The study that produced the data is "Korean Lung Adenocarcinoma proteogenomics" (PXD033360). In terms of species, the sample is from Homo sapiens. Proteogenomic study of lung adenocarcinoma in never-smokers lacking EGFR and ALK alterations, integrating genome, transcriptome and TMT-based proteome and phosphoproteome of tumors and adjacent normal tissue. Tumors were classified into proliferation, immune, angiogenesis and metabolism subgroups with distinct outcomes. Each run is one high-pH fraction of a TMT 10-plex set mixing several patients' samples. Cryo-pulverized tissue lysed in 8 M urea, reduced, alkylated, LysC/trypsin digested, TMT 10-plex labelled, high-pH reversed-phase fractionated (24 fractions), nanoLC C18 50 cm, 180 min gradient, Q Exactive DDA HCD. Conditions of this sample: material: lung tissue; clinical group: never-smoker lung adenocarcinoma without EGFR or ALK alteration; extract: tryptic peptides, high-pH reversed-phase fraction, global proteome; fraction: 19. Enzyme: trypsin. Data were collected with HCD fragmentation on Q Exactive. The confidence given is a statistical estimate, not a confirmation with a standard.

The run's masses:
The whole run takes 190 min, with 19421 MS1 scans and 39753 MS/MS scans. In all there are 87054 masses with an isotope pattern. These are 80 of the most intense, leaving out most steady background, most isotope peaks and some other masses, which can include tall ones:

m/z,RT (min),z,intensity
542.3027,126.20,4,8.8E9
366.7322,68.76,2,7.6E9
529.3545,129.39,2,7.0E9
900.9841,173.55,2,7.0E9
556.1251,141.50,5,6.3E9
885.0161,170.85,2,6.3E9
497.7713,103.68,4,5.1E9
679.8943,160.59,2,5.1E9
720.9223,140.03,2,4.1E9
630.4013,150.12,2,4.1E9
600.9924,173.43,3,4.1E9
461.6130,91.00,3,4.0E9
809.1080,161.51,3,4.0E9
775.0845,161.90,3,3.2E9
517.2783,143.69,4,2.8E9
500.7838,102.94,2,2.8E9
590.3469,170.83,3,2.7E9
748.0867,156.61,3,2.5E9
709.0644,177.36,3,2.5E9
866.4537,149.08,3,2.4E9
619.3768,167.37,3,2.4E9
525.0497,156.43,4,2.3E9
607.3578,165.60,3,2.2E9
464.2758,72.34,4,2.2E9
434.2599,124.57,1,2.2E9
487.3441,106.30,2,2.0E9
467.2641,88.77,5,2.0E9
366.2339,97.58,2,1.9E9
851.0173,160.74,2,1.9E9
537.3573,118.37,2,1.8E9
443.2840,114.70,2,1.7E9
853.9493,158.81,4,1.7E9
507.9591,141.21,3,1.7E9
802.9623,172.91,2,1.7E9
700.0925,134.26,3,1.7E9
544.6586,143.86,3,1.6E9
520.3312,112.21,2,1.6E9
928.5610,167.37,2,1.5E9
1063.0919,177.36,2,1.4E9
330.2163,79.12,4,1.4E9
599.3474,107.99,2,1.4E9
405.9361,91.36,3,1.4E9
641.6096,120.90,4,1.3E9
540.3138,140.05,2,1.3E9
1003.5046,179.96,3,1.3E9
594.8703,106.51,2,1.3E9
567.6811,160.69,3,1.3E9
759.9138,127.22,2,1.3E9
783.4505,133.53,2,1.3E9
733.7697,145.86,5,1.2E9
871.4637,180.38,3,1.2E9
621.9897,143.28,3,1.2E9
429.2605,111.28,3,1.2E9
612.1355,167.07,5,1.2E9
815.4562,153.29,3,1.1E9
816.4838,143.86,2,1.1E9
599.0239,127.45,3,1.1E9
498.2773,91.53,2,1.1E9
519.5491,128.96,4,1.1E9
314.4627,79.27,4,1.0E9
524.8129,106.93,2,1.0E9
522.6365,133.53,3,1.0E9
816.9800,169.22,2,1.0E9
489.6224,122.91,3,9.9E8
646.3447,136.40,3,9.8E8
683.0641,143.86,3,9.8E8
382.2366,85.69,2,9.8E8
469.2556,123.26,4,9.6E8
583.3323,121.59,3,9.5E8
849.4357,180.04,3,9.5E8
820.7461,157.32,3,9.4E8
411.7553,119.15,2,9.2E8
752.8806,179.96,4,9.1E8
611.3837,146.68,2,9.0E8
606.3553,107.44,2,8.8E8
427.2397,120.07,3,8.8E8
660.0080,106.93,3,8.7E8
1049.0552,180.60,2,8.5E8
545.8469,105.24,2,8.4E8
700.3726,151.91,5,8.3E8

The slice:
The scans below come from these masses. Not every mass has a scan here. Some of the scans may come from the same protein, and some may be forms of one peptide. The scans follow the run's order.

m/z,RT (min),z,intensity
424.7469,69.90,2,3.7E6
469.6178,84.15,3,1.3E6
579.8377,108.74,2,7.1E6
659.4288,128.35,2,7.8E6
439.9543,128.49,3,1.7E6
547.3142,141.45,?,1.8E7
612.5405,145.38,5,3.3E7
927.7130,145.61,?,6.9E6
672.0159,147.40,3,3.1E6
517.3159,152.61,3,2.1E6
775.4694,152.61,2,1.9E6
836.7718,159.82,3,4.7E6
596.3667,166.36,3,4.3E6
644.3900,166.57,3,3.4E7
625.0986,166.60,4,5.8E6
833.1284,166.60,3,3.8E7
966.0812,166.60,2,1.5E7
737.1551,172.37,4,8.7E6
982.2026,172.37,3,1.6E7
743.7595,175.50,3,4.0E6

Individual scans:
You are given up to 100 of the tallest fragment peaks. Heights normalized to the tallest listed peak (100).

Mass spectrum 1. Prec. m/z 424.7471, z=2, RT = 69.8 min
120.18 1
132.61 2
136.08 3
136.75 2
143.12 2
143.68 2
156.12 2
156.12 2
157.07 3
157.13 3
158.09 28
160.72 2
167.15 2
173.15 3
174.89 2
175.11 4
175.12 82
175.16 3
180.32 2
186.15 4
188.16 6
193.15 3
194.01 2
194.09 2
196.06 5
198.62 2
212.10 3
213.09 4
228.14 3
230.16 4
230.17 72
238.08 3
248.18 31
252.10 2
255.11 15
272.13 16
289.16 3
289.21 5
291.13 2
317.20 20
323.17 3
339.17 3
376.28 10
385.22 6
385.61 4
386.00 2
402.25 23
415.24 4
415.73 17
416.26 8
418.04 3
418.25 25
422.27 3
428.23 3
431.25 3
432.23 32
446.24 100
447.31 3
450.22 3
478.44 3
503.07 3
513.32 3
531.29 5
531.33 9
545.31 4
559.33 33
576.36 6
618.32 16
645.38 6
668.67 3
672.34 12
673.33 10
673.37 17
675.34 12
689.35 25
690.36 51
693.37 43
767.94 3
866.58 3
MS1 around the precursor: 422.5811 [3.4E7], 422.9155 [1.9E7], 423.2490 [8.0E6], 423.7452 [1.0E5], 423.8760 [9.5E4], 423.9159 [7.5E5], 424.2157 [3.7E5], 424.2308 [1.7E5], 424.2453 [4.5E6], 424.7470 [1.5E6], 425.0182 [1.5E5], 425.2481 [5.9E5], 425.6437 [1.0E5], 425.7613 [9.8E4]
ID: unidentified

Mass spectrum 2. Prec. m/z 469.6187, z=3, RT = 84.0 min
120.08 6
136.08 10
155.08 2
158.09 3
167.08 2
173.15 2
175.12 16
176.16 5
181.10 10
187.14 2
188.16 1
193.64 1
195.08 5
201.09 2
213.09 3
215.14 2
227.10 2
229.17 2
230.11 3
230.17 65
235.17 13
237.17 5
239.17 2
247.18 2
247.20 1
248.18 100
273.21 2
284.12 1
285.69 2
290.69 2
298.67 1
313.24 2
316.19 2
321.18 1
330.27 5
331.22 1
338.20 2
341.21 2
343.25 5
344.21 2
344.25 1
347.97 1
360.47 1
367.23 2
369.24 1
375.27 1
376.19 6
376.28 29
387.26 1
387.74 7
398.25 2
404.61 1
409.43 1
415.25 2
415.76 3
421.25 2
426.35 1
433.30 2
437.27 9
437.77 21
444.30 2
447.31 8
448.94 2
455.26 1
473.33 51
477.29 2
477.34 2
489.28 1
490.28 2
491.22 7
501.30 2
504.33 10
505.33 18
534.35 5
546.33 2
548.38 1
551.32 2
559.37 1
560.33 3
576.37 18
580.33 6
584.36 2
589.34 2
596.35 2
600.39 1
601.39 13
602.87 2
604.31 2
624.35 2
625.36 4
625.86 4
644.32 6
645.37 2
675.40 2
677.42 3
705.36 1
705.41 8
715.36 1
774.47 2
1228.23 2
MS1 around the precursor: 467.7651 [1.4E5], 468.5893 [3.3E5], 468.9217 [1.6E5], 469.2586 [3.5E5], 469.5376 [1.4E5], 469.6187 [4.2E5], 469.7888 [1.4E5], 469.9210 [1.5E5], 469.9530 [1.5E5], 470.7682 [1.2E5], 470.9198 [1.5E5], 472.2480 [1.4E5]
ID: unknown

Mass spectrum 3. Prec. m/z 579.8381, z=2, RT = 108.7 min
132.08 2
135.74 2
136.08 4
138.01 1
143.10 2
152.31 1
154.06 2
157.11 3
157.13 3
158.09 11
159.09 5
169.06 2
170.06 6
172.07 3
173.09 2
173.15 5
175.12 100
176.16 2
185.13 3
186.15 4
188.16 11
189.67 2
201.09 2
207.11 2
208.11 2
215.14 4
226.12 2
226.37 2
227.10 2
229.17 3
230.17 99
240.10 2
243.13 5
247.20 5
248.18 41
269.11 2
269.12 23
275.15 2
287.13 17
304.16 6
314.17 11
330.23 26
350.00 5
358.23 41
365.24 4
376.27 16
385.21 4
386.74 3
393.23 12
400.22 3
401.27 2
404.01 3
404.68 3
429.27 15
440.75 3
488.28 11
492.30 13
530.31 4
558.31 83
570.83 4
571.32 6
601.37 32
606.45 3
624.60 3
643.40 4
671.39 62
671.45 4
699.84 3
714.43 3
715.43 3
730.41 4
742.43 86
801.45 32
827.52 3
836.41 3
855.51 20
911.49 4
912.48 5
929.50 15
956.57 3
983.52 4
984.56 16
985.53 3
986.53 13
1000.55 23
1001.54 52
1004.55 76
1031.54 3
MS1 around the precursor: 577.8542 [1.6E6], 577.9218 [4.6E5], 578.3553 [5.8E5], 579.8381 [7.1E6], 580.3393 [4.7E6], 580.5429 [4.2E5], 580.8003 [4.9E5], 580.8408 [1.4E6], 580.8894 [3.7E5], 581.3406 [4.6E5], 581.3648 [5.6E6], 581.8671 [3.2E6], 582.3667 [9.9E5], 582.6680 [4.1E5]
ID: (tmt)-QAELAIER, confident
Source protein: Phosphatidylinositol 4-kinase type 2-alpha (PI4K2A, Q9BTU6)
Labelled peaks:
mz,ion
175.12,y1
304.16,y2
488.28,y4
601.37,y5
730.41,y6
801.45,y7
358.23,b1
429.27,b2
558.31,b3
671.39,b4
742.43,b5
855.51,b6
984.56,b7
157.11,y1-18
158.09,y1-17
287.13,y2-17
400.22,y3-17
330.23,a1
401.27,a2
530.31,a3
643.40,a4
714.43,a5
570.83,precursor-18(2+)
571.32,precursor-17(2+)
157.13,int LA-28
173.09,int AE-28
185.13,int LA
201.09,int AE
215.14,int EL-28
243.13,int EL
314.17,int AEL
385.21,int AELA
230.17,cleaved tag

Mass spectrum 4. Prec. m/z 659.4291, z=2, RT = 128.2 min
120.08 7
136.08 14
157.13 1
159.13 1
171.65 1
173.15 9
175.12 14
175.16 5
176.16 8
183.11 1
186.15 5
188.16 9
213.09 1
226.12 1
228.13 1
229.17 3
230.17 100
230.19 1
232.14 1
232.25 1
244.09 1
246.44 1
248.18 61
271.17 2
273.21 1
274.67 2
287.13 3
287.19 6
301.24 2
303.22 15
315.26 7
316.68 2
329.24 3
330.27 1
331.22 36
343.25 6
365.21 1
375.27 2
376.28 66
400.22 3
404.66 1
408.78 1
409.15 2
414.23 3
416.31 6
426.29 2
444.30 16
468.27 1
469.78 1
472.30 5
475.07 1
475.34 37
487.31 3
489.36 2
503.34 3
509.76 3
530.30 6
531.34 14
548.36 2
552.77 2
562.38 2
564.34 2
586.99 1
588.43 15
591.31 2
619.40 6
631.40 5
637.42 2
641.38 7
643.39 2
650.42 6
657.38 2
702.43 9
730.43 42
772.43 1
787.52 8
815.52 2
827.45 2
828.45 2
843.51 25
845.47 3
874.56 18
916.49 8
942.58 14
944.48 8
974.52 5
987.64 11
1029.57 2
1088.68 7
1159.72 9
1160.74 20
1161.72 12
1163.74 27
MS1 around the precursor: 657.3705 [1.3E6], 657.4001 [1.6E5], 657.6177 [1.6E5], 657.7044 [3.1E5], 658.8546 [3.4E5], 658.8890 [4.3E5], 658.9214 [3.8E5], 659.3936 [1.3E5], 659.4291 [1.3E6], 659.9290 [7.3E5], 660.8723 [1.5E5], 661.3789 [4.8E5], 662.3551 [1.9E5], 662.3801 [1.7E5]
ID: (tmt)-TLSQAIVK(tmt), confident
Source protein: U2 snRNP-associated SURP motif-containing protein (U2SURP, O15042)
Labelled peaks:
mz,ion
376.28,y1
475.34,y2
588.43,y3
787.52,y5
874.56,y6
987.64,y7
331.22,b1
444.30,b2
531.34,b3
730.43,b5
843.51,b6
942.58,b7
426.29,b2-18
641.38,b4-18
303.22,a1
416.31,a2
503.34,a3
702.43,a5
815.52,a6
650.42,precursor-18(2+)
287.13,int SQA
400.22,int LSQA
230.17,cleaved tag

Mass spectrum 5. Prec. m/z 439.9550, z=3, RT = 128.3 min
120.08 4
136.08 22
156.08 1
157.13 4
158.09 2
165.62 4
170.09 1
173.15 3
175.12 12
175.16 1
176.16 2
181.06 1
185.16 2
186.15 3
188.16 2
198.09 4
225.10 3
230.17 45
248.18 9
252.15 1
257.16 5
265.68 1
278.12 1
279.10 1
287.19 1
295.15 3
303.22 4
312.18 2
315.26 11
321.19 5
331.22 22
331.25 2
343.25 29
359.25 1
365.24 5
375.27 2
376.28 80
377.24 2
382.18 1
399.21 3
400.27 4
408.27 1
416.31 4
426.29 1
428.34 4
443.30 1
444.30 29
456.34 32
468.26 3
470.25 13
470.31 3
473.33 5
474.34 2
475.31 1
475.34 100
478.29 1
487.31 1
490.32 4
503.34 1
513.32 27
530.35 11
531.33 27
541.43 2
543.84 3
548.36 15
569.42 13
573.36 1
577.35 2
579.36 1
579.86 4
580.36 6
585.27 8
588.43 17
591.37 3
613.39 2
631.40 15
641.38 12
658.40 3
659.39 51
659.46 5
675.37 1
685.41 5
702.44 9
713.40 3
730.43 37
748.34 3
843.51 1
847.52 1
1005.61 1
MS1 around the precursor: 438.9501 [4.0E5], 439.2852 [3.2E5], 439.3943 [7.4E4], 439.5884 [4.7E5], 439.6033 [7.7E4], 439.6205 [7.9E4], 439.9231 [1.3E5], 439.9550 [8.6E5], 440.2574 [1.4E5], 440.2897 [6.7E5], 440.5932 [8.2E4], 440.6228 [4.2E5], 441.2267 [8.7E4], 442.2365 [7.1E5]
Same neutral mass as scan 4, in a different charge state and at about the same time. Recurring here: scan 4's b1, b2, b3, b5, b6, y1, y2 and y3.
ID: (tmt)-TLSQAIVK(tmt), confident
Source protein: U2 snRNP-associated SURP motif-containing protein (U2SURP, O15042)
Labelled peaks:
mz,ion
376.28,y1
475.34,y2
588.43,y3
659.46,y4
331.22,b1
444.30,b2
531.33,b3
659.39,b4
730.43,b5
843.51,b6
359.25,y1-17
426.29,b2-18
513.32,b3-18
641.38,b4-18
713.40,b5-17
303.22,a1
416.31,a2
503.34,a3
631.40,a4
702.44,a5
230.17,cleaved tag

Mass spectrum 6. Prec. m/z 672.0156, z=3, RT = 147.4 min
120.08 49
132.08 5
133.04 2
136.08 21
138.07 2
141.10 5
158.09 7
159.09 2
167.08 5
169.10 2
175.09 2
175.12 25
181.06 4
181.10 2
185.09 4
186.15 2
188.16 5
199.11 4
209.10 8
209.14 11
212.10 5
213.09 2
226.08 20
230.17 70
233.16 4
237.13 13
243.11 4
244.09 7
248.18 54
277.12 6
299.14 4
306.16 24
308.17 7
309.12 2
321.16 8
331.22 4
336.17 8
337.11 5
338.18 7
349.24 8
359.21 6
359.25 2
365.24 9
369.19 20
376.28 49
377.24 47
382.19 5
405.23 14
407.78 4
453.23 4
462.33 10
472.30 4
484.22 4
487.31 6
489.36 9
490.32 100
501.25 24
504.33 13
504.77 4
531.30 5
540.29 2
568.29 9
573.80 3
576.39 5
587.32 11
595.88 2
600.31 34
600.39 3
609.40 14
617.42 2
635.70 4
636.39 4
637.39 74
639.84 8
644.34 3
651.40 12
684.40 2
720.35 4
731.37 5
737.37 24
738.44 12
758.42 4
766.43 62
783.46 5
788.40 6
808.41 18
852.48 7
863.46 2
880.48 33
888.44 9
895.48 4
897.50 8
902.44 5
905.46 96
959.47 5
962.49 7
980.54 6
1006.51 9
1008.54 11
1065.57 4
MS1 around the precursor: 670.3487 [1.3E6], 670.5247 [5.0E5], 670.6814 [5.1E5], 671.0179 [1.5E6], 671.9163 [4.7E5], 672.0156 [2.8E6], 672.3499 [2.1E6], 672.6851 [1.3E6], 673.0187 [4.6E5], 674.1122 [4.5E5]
ID: (tmt)-FLFENQTPAHVYYR, confident
Source protein: U2 snRNP-associated SURP motif-containing protein (U2SURP, O15042)
Labelled peaks:
mz,ion
175.12,y1
338.18,y2
501.25,y3
600.31,y4
737.37,y5
369.19,y5(2+)
808.41,y6
905.46,y7
453.23,y7(2+)
1006.51,y8
377.24,b1
490.32,b2
637.39,b3
766.43,b4
880.48,b5
1008.54,b6
158.09,y1-17
321.16,y2-17
484.22,y3-17
720.35,y5-17
888.44,y7-17
863.46,b5-17
349.24,a1
462.33,a2
609.40,a3
738.44,a4
852.48,a5
980.54,a6
141.10,int PA-28
169.10,int PA
181.10,int TP-18
199.11,int TP
209.10,int AH
209.14,int HV-28
226.08,int EN-18
237.13,int HV
243.11,int NQ
244.09,int EN
277.12,int FE
306.16,int PAH
308.17,int AHV
405.23,int PAHV
568.29,int PAHVY
120.08,imm F
136.08,imm Y
230.17,cleaved tag

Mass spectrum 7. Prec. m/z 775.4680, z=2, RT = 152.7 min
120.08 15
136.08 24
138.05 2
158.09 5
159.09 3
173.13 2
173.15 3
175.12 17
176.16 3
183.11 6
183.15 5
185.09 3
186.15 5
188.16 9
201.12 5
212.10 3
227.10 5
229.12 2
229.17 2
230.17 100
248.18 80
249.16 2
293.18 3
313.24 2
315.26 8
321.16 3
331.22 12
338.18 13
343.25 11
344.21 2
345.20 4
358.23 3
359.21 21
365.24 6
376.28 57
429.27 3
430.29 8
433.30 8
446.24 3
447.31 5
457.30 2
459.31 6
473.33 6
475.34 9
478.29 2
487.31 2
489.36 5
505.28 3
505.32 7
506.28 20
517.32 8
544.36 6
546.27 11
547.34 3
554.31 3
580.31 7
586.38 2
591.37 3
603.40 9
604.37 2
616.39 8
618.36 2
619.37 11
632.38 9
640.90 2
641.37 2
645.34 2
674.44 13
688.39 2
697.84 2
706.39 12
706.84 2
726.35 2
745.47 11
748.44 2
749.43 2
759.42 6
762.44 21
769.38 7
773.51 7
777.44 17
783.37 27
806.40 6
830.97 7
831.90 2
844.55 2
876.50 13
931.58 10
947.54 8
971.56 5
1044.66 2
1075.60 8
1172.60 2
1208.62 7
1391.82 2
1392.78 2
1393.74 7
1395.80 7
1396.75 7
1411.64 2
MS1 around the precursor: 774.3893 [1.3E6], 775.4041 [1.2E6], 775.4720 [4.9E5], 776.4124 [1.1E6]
ID: (tmt)-EFISAVAQVK(tmt), confident
Source protein: Protein furry homolog-like (FRYL, O94915)
Labelled peaks:
mz,ion
376.28,y1
475.34,y2
603.40,y3
674.44,y4
773.51,y5
844.55,y6
931.58,y7
1044.66,y8
359.21,b1
506.28,b2
619.37,b3
706.39,b4
777.44,b5
876.50,b6
947.54,b7
1075.60,b8
586.38,y3-17
688.39,b4-18
759.42,b5-18
331.22,a1
478.29,a2
591.37,a3
120.08,imm F
230.17,cleaved tag

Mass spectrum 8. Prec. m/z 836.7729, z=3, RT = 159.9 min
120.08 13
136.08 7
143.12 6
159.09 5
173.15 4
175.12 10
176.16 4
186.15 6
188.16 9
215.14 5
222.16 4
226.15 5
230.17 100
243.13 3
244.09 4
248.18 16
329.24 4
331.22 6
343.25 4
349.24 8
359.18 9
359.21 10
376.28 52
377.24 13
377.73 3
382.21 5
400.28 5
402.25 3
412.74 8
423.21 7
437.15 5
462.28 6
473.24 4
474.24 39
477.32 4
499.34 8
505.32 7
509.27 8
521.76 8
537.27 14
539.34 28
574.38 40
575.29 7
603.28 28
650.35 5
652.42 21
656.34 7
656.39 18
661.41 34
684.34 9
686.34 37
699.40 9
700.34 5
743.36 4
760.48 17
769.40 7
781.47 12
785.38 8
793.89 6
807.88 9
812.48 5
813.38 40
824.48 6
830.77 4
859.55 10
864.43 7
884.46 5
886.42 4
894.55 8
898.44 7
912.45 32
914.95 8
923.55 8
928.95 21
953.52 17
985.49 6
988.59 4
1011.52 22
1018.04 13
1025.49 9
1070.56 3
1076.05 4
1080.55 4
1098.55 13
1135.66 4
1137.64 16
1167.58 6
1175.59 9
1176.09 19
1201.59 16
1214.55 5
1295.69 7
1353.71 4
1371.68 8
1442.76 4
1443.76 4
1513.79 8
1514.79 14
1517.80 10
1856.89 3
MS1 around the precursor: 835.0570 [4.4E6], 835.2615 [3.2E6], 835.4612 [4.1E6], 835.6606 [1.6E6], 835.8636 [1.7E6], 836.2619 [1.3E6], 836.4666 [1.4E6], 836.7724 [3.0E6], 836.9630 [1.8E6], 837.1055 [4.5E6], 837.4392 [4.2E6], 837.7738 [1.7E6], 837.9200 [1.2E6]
ID: (tmt)-EDEPWRITDNELELYK(tmt), confident
Source protein: Solute carrier family 12 member 2 (SLC12A2, P55011)
Labelled peaks:
mz,ion
376.28,y1
539.34,y2
652.42,y3
781.47,y4
894.55,y5
1137.64,y7
1353.71,y9
953.52,y13(2+)
1018.04,y14(2+)
359.21,b1
474.24,b2
603.28,b3
700.34,b4
886.42,b5
521.76,b6(2+)
1371.68,b9
686.34,b9(2+)
743.36,b10(2+)
807.88,b11(2+)
864.43,b12(2+)
1856.89,b13
928.95,b13(2+)
985.49,b14(2+)
1025.49,b6-17
331.22,a1
575.29,a3
830.77,precursor-18(3+)
769.40,int PWRITD
136.08,imm Y
159.09,imm W
230.17,cleaved tag

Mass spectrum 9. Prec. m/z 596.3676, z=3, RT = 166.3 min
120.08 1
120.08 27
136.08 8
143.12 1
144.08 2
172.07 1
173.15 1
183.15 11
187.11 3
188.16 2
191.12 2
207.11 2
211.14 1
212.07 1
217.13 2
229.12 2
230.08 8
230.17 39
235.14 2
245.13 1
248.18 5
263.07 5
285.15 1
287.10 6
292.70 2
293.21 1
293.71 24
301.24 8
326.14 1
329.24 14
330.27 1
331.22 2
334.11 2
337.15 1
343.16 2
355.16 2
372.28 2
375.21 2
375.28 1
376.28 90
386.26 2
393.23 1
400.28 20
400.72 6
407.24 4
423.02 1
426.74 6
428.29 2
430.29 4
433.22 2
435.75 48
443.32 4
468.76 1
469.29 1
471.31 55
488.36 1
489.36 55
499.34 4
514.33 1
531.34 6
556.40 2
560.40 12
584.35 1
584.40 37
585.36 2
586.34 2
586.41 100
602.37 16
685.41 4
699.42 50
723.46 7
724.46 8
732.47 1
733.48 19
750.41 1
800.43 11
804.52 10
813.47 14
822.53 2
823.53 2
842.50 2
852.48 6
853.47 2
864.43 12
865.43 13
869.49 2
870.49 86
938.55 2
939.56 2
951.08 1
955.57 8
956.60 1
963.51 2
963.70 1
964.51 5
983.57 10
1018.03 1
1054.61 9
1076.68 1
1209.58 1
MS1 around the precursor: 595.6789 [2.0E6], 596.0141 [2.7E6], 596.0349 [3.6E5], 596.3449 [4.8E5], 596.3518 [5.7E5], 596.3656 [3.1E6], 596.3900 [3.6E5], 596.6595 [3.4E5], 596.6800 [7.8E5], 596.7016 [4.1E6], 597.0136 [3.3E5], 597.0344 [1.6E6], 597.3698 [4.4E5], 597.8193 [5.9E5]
ID: (tmt)-VAAIDNGLAFPLK(tmt), confident
Source protein: Phosphatidylinositol 4-kinase type 2-alpha (PI4K2A, Q9BTU6)
Labelled peaks:
mz,ion
376.28,y1
489.36,y2
586.41,y3
293.71,y3(2+)
733.48,y4
804.52,y5
329.24,b1
400.28,b2
471.31,b3
584.40,b4
699.42,b5
813.47,b6
870.49,b7
983.57,b8
1054.61,b9
685.41,y11-18(2+)
852.48,b7-18
853.47,b7-17
301.24,a1
372.28,a2
443.32,a3
556.40,a4
842.50,a7
955.57,a8
144.08,int NG-28
172.07,int NG
183.15,int PL-28
211.14,int PL
217.13,int FP-28
229.12,int ID
230.08,int DN
245.13,int FP
287.10,int DNG
343.16,int IDN
120.08,imm F
230.17,cleaved tag
Another precursor seems to contribute: (tmt)-TVTAM(ox)DVVYALK(tmt)/3 at m/z 595.68, with b2 430.29, b3 531.34, y3 560.40, b4 602.37, y4 723.46, y5 822.53, b6 864.43, b7 963.51

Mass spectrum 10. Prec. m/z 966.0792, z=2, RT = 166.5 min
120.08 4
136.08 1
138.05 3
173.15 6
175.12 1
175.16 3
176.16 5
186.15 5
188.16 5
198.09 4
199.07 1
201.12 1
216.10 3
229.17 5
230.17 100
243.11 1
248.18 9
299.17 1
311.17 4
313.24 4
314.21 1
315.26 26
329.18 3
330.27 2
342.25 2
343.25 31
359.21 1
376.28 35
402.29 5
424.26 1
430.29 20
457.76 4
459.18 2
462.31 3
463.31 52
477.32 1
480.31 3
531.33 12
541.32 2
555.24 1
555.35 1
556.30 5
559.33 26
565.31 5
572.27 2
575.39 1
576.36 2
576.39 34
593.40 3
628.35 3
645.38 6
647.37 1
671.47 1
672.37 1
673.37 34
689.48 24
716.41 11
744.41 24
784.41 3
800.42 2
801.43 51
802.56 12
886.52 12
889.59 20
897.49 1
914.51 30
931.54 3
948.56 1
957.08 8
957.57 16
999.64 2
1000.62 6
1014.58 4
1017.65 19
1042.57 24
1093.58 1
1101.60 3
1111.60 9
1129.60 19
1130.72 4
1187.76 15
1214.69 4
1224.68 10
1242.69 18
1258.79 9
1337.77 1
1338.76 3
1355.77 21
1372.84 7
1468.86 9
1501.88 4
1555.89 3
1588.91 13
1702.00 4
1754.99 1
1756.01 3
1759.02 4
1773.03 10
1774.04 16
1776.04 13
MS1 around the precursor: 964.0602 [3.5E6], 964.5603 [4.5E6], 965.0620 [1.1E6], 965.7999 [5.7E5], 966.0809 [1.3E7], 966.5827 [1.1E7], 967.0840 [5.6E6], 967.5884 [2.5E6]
ID: (tmt)-LSENAGIQSLLLSK(tmt), confident
Source protein: Ankycorbin (RAI14, Q9P0K7)
Labelled peaks:
mz,ion
376.28,y1
463.31,y2
576.39,y3
689.48,y4
802.56,y5
889.59,y6
1017.65,y7
1187.76,y9
1258.79,y10
1372.84,y11
1501.88,y12
1588.91,y13
343.25,b1
430.29,b2
559.33,b3
673.37,b4
744.41,b5
801.43,b6
914.51,b7
1042.57,b8
1129.60,b9
1242.69,b10
1355.77,b11
1468.86,b12
1555.89,b13
671.47,y4-18
999.64,y7-18
1000.62,y7-17
541.32,b3-18
784.41,b6-17
897.49,b7-17
1111.60,b9-18
1224.68,b10-18
1337.77,b11-18
1338.76,b11-17
315.26,a1
402.29,a2
531.33,a3
645.38,a4
716.41,a5
886.52,a7
1014.58,a8
1101.60,a9
1214.69,a10
957.08,precursor-18(2+)
957.57,precursor-17(2+)
198.09,int QS-18
201.12,int SL
216.10,int QS
243.11,int NAG
299.17,int GIQ
311.17,int IQS-18
314.21,int SLL
329.18,int IQS
230.17,cleaved tag

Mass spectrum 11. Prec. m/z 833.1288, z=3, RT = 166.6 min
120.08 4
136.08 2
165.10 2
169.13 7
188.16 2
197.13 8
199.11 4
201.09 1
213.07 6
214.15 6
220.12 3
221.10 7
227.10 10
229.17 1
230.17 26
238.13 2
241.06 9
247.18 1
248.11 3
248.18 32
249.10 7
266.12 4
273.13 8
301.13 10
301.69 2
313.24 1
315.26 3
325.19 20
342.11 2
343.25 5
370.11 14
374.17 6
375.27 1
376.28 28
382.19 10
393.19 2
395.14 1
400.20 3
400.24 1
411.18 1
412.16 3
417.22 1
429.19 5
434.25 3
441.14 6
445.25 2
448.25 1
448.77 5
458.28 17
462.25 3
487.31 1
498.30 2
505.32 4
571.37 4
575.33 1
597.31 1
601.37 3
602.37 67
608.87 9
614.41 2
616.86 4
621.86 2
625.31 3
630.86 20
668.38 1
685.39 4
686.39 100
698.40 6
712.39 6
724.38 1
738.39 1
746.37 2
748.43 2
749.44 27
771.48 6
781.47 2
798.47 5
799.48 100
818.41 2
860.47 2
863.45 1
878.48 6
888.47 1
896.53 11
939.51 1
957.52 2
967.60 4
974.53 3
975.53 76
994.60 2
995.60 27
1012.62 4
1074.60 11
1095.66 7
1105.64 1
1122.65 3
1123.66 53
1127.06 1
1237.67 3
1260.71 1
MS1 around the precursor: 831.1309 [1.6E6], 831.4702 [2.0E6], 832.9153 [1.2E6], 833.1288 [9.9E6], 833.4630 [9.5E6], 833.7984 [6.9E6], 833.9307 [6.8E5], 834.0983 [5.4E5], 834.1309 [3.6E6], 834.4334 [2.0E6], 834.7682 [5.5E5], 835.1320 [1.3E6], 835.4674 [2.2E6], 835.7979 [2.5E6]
ID: (tmt)-LDLDIPVQHYVPEFPEK(tmt), confident
Source protein: Serine beta-lactamase-like protein LACTB, mitochondrial (LACTB, P83111)
Labelled peaks:
mz,ion
376.28,y1
505.32,y2
602.37,y3
301.69,y3(2+)
749.44,y4
878.48,y5
975.53,y6
1074.60,y7
1237.67,y8
343.25,b1
458.28,b2
571.37,b3
686.39,b4
799.48,b5
896.53,b6
995.60,b7
1123.66,b8
1260.71,b9
630.86,b9(2+)
712.39,b10(2+)
487.31,y2-18
860.47,y5-18
957.52,y6-18
668.38,b4-18
781.47,b5-18
1105.64,b8-18
621.86,b9-18(2+)
315.26,a1
771.48,a5
967.60,a7
1095.66,a8
169.13,int PV-28
197.13,int PV
199.11,int PE-28
227.10,int PE
238.13,int QH-28
266.12,int QH
273.13,int HY-28
301.13,int HY
325.19,int PVQ
374.17,int PEF
400.20,int HYV
429.19,int QHY
462.25,int PVQH
625.31,int PVQHY
724.38,int PVQHYV
120.08,imm F
136.08,imm Y
230.17,cleaved tag

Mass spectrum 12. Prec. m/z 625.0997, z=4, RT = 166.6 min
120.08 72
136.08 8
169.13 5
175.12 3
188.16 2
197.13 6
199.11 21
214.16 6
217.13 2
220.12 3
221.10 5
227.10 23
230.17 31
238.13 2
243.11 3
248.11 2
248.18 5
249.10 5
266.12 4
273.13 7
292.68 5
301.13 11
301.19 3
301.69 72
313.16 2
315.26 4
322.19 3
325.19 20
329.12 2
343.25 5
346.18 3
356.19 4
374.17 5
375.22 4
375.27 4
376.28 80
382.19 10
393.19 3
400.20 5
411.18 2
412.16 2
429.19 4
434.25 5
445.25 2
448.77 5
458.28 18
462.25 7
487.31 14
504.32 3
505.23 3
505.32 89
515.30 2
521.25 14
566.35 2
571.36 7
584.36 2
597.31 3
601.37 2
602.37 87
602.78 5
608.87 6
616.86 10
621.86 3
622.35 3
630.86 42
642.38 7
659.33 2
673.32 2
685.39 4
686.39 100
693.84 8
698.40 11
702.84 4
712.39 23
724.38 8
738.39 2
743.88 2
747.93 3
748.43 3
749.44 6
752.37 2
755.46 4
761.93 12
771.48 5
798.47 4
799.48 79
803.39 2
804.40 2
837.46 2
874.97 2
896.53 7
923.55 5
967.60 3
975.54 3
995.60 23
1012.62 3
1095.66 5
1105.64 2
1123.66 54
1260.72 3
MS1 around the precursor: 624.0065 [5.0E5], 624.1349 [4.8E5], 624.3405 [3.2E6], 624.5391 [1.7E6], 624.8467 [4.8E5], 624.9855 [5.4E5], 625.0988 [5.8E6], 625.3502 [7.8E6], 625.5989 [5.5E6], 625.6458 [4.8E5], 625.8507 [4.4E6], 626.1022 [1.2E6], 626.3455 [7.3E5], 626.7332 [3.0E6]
Same neutral mass as scan 11, at another charge and at about the same time. Shared peaks include that scan's b9(2+), b10(2+), y1, y2, y3, y3(2+), y4 and y6.
ID: (tmt)-LDLDIPVQHYVPEFPEK(tmt), confident
Source protein: Serine beta-lactamase-like protein LACTB, mitochondrial (LACTB, P83111)
Labelled peaks:
mz,ion
376.28,y1
505.32,y2
602.37,y3
301.69,y3(2+)
749.44,y4
375.22,y4(2+)
975.54,y6
343.25,b1
458.28,b2
571.36,b3
686.39,b4
799.48,b5
896.53,b6
995.60,b7
1123.66,b8
1260.72,b9
630.86,b9(2+)
712.39,b10(2+)
761.93,b11(2+)
874.97,b13(2+)
487.31,y2-18
584.36,y3-18
292.68,y3-18(2+)
1105.64,b8-18
621.86,b9-18(2+)
622.35,b9-17(2+)
315.26,a1
771.48,a5
967.60,a7
1095.66,a8
169.13,int PV-28
197.13,int PV
199.11,int PE-28
227.10,int PE
238.13,int QH-28
266.12,int QH
273.13,int HY-28
301.13,int HY
325.19,int PVQ
374.17,int PEF
400.20,int HYV
429.19,int QHY
462.25,int PVQH
724.38,int PVQHYV
120.08,imm F
136.08,imm Y
230.17,cleaved tag

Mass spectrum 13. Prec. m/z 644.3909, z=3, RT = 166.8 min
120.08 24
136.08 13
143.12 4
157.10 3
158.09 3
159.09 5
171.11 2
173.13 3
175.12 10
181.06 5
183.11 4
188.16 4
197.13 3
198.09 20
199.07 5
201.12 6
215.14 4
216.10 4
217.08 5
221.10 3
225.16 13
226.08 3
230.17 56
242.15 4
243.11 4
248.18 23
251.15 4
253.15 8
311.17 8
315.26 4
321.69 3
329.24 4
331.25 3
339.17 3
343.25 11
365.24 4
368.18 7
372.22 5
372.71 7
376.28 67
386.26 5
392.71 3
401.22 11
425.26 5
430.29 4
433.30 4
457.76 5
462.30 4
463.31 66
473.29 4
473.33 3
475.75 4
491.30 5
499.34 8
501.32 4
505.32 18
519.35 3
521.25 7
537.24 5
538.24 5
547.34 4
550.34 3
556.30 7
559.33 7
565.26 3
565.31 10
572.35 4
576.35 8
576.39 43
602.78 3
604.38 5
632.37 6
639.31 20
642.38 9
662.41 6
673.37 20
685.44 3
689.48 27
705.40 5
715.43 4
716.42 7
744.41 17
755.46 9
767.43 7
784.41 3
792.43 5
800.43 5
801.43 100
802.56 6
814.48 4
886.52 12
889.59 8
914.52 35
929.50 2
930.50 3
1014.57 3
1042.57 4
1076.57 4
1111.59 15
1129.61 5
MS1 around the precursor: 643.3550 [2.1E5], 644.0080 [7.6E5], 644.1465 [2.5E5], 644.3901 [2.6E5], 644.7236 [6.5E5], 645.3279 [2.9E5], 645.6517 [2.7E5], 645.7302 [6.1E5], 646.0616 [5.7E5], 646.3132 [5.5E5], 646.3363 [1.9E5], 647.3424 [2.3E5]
The same neutral mass as scan 10, in a different charge state and at about the same time. Shared peaks include that scan's b8, b9, y1, y2, y3, y4, y5 and y6.
ID: (tmt)-LSENAGIQSLLLSK(tmt), confident
Source protein: Ankycorbin (RAI14, Q9P0K7)
Labelled peaks:
mz,ion
376.28,y1
463.31,y2
576.39,y3
689.48,y4
802.56,y5
889.59,y6
343.25,b1
430.29,b2
559.33,b3
673.37,b4
744.41,b5
801.43,b6
914.52,b7
1042.57,b8
1129.61,b9
784.41,b6-17
1111.59,b9-18
315.26,a1
716.42,a5
886.52,a7
143.12,int GI-28
171.11,int GI
173.13,int SL-28
183.11,int SL-18
198.09,int QS-18
199.07,int SE-18
201.12,int SL
216.10,int QS
217.08,int SE
242.15,int IQ
243.11,int NAG
230.17,cleaved tag

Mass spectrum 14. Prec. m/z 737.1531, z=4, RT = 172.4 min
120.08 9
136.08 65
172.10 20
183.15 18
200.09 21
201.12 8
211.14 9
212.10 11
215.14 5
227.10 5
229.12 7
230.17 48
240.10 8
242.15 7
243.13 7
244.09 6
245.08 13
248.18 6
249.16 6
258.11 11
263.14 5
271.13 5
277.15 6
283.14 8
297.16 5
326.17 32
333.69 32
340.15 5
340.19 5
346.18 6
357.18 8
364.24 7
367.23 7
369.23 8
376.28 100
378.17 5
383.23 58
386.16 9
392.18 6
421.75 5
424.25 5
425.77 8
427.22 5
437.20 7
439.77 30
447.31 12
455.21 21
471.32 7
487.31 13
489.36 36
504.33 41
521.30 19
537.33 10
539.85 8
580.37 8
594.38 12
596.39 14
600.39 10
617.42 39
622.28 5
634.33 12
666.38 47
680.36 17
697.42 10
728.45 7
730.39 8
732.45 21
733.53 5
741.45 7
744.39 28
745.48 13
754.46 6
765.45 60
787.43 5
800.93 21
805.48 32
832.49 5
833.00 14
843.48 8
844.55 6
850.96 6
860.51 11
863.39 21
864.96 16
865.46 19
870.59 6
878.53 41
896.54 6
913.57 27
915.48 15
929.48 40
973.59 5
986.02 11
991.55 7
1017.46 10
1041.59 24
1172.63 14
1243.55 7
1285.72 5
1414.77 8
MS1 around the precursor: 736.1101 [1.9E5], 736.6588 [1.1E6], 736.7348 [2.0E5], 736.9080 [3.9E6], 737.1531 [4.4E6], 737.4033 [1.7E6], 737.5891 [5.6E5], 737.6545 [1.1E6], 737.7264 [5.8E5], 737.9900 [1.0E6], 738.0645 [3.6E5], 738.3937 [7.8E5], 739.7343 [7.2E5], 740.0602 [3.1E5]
ID: (tmt)-STTDNDVRIQQLQEILQDLQK(tmt) at M+2, possible; or (tmt)-STTDNDVRIQQLQEILQ(deam)DLQK(tmt) at M+1, possible
Source protein: Ankycorbin (RAI14, Q9P0K7)
Labelled peaks for the first candidate:
mz,ion
376.28,y1
504.33,y2
617.42,y3
732.45,y4
860.51,y5
973.59,y6
634.33,b4
863.39,b6
680.36,b10(2+)
744.39,b11(2+)
800.93,b12(2+)
864.96,b13(2+)
929.48,b14(2+)
986.02,b15(2+)
487.31,y2-17
600.39,y3-17
843.48,y5-17
421.75,y5-18(2+)
357.18,int LQD
230.17,cleaved tag
865.46,b13(2+) isotope

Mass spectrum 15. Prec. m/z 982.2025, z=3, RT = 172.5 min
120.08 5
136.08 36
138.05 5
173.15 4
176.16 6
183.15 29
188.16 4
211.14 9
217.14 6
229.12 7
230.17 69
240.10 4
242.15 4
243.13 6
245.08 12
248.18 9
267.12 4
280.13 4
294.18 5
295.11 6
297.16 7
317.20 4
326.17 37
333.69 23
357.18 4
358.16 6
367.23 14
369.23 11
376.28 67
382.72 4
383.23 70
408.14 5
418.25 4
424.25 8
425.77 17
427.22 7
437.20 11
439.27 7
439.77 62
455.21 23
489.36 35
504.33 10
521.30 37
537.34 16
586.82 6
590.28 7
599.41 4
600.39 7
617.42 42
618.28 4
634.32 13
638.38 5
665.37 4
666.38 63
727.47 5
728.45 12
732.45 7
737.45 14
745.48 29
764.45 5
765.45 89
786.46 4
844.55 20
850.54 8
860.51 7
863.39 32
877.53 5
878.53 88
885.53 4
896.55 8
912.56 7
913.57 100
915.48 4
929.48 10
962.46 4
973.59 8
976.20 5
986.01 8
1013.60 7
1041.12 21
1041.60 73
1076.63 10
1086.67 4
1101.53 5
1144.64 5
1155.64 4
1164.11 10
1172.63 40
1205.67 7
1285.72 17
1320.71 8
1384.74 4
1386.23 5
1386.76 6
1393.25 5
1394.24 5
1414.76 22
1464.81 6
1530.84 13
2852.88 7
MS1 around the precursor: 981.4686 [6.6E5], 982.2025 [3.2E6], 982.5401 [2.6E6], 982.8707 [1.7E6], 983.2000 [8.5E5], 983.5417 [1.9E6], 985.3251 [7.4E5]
ID: (tmt)-STTDNDVRIQQLQEILQDLQK(tmt) at M+1, probable
Source protein: Ankycorbin (RAI14, Q9P0K7)
Labelled peaks:
mz,ion
376.28,y1
504.33,y2
617.42,y3
732.45,y4
860.51,y5
973.59,y6
1086.67,y7
1041.12,y15(2+)
1155.64,y17(2+)
317.20,b1
418.25,b2
634.32,b4
863.39,b6
962.46,b7
929.48,b14(2+)
986.01,b15(2+)
1164.11,b18(2+)
599.41,y3-18
600.39,y3-17
1101.53,b8-17
976.20,precursor-17(3+)
230.17,cleaved tag

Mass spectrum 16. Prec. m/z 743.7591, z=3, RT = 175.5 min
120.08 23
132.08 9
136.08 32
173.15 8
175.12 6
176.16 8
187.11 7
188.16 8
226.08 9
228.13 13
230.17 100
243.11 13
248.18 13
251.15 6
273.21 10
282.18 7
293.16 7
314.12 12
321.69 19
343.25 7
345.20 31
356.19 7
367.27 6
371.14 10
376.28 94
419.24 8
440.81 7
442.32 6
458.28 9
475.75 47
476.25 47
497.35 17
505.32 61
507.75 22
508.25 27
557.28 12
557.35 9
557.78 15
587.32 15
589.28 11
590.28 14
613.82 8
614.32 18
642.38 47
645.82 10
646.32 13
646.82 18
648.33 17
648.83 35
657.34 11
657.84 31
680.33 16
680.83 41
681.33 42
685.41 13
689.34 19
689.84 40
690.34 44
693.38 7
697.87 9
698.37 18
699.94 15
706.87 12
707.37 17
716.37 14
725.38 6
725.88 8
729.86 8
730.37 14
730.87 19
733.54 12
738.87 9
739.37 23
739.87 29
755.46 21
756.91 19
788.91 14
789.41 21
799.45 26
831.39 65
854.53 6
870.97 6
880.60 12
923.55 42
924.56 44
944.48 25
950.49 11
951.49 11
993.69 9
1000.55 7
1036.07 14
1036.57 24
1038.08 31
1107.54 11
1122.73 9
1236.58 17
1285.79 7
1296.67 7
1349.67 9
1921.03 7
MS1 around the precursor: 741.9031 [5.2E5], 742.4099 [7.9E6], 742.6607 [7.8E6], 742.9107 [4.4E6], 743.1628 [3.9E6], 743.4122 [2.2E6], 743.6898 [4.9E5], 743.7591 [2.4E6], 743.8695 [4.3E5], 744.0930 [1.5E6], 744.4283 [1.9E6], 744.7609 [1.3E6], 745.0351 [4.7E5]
ID: (tmt)-DLEEDLYELFK(tmt)K(tmt), confident
Source protein: Phosphatidylinositol 4-kinase type 2-alpha (PI4K2A, Q9BTU6)
Labelled peaks:
mz,ion
376.28,y1
733.54,y2
367.27,y2(2+)
880.60,y3
440.81,y3(2+)
993.69,y4
497.35,y4(2+)
1122.73,y5
1285.79,y6
699.94,y7(2+)
345.20,b1
458.28,b2
587.32,b3
716.37,b4
831.39,b5
944.48,b6
1107.54,b7
1236.58,b8
1349.67,b9
120.08,imm F
136.08,imm Y
230.17,cleaved tag

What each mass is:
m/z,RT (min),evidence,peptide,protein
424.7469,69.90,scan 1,unassigned,-
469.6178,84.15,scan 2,unassigned,-
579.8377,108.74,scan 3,(tmt)-QAELAIER,PI4K2A
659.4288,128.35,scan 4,(tmt)-TLSQAIVK(tmt),U2SURP
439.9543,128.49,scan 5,(tmt)-TLSQAIVK(tmt),U2SURP
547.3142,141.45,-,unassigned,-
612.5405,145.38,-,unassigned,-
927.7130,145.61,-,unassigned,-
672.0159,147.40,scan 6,(tmt)-FLFENQTPAHVYYR,U2SURP
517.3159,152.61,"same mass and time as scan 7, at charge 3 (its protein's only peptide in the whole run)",(tmt)-EFISAVAQVK(tmt),FRYL (rests on one peptide)
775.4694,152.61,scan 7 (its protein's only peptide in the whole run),(tmt)-EFISAVAQVK(tmt),FRYL (rests on one peptide)
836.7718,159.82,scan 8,(tmt)-EDEPWRITDNELELYK(tmt),SLC12A2
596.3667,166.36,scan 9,(tmt)-VAAIDNGLAFPLK(tmt),PI4K2A
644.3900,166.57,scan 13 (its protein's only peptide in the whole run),(tmt)-LSENAGIQSLLLSK(tmt),RAI14 (rests on one peptide)
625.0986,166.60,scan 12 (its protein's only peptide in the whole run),(tmt)-LDLDIPVQHYVPEFPEK(tmt),LACTB (rests on one peptide)
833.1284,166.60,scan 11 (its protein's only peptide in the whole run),(tmt)-LDLDIPVQHYVPEFPEK(tmt),LACTB (rests on one peptide)
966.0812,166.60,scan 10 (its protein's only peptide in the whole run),(tmt)-LSENAGIQSLLLSK(tmt),RAI14 (rests on one peptide)
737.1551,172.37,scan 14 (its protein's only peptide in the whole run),(tmt)-STTDNDVRIQQLQEILQDLQK(tmt) at M+2 (uncertain),RAI14 (rests on one peptide)
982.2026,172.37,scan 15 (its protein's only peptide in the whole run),(tmt)-STTDNDVRIQQLQEILQDLQK(tmt) at M+1,RAI14 (rests on one peptide)
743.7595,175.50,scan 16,(tmt)-DLEEDLYELFK(tmt)K(tmt),PI4K2A

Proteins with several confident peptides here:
- Scans 3, 9 and 16: 3 peptides of Phosphatidylinositol 4-kinase type 2-alpha (PI4K2A, Q9BTU6). These scans cover residues 116-123, 342-354 and 396-407 of its 479 residues.
- Scans 4, 5 and 6: 2 peptides of U2 snRNP-associated SURP motif-containing protein (U2SURP, O15042). These scans cover residues 411-418 and 461-474 of its 1029 residues.
- Scans 10, 13, 14 and 15: 2 peptides of Ankycorbin (RAI14, Q9P0K7). These scans cover residues 227-240 and 423-443 of its 980 residues.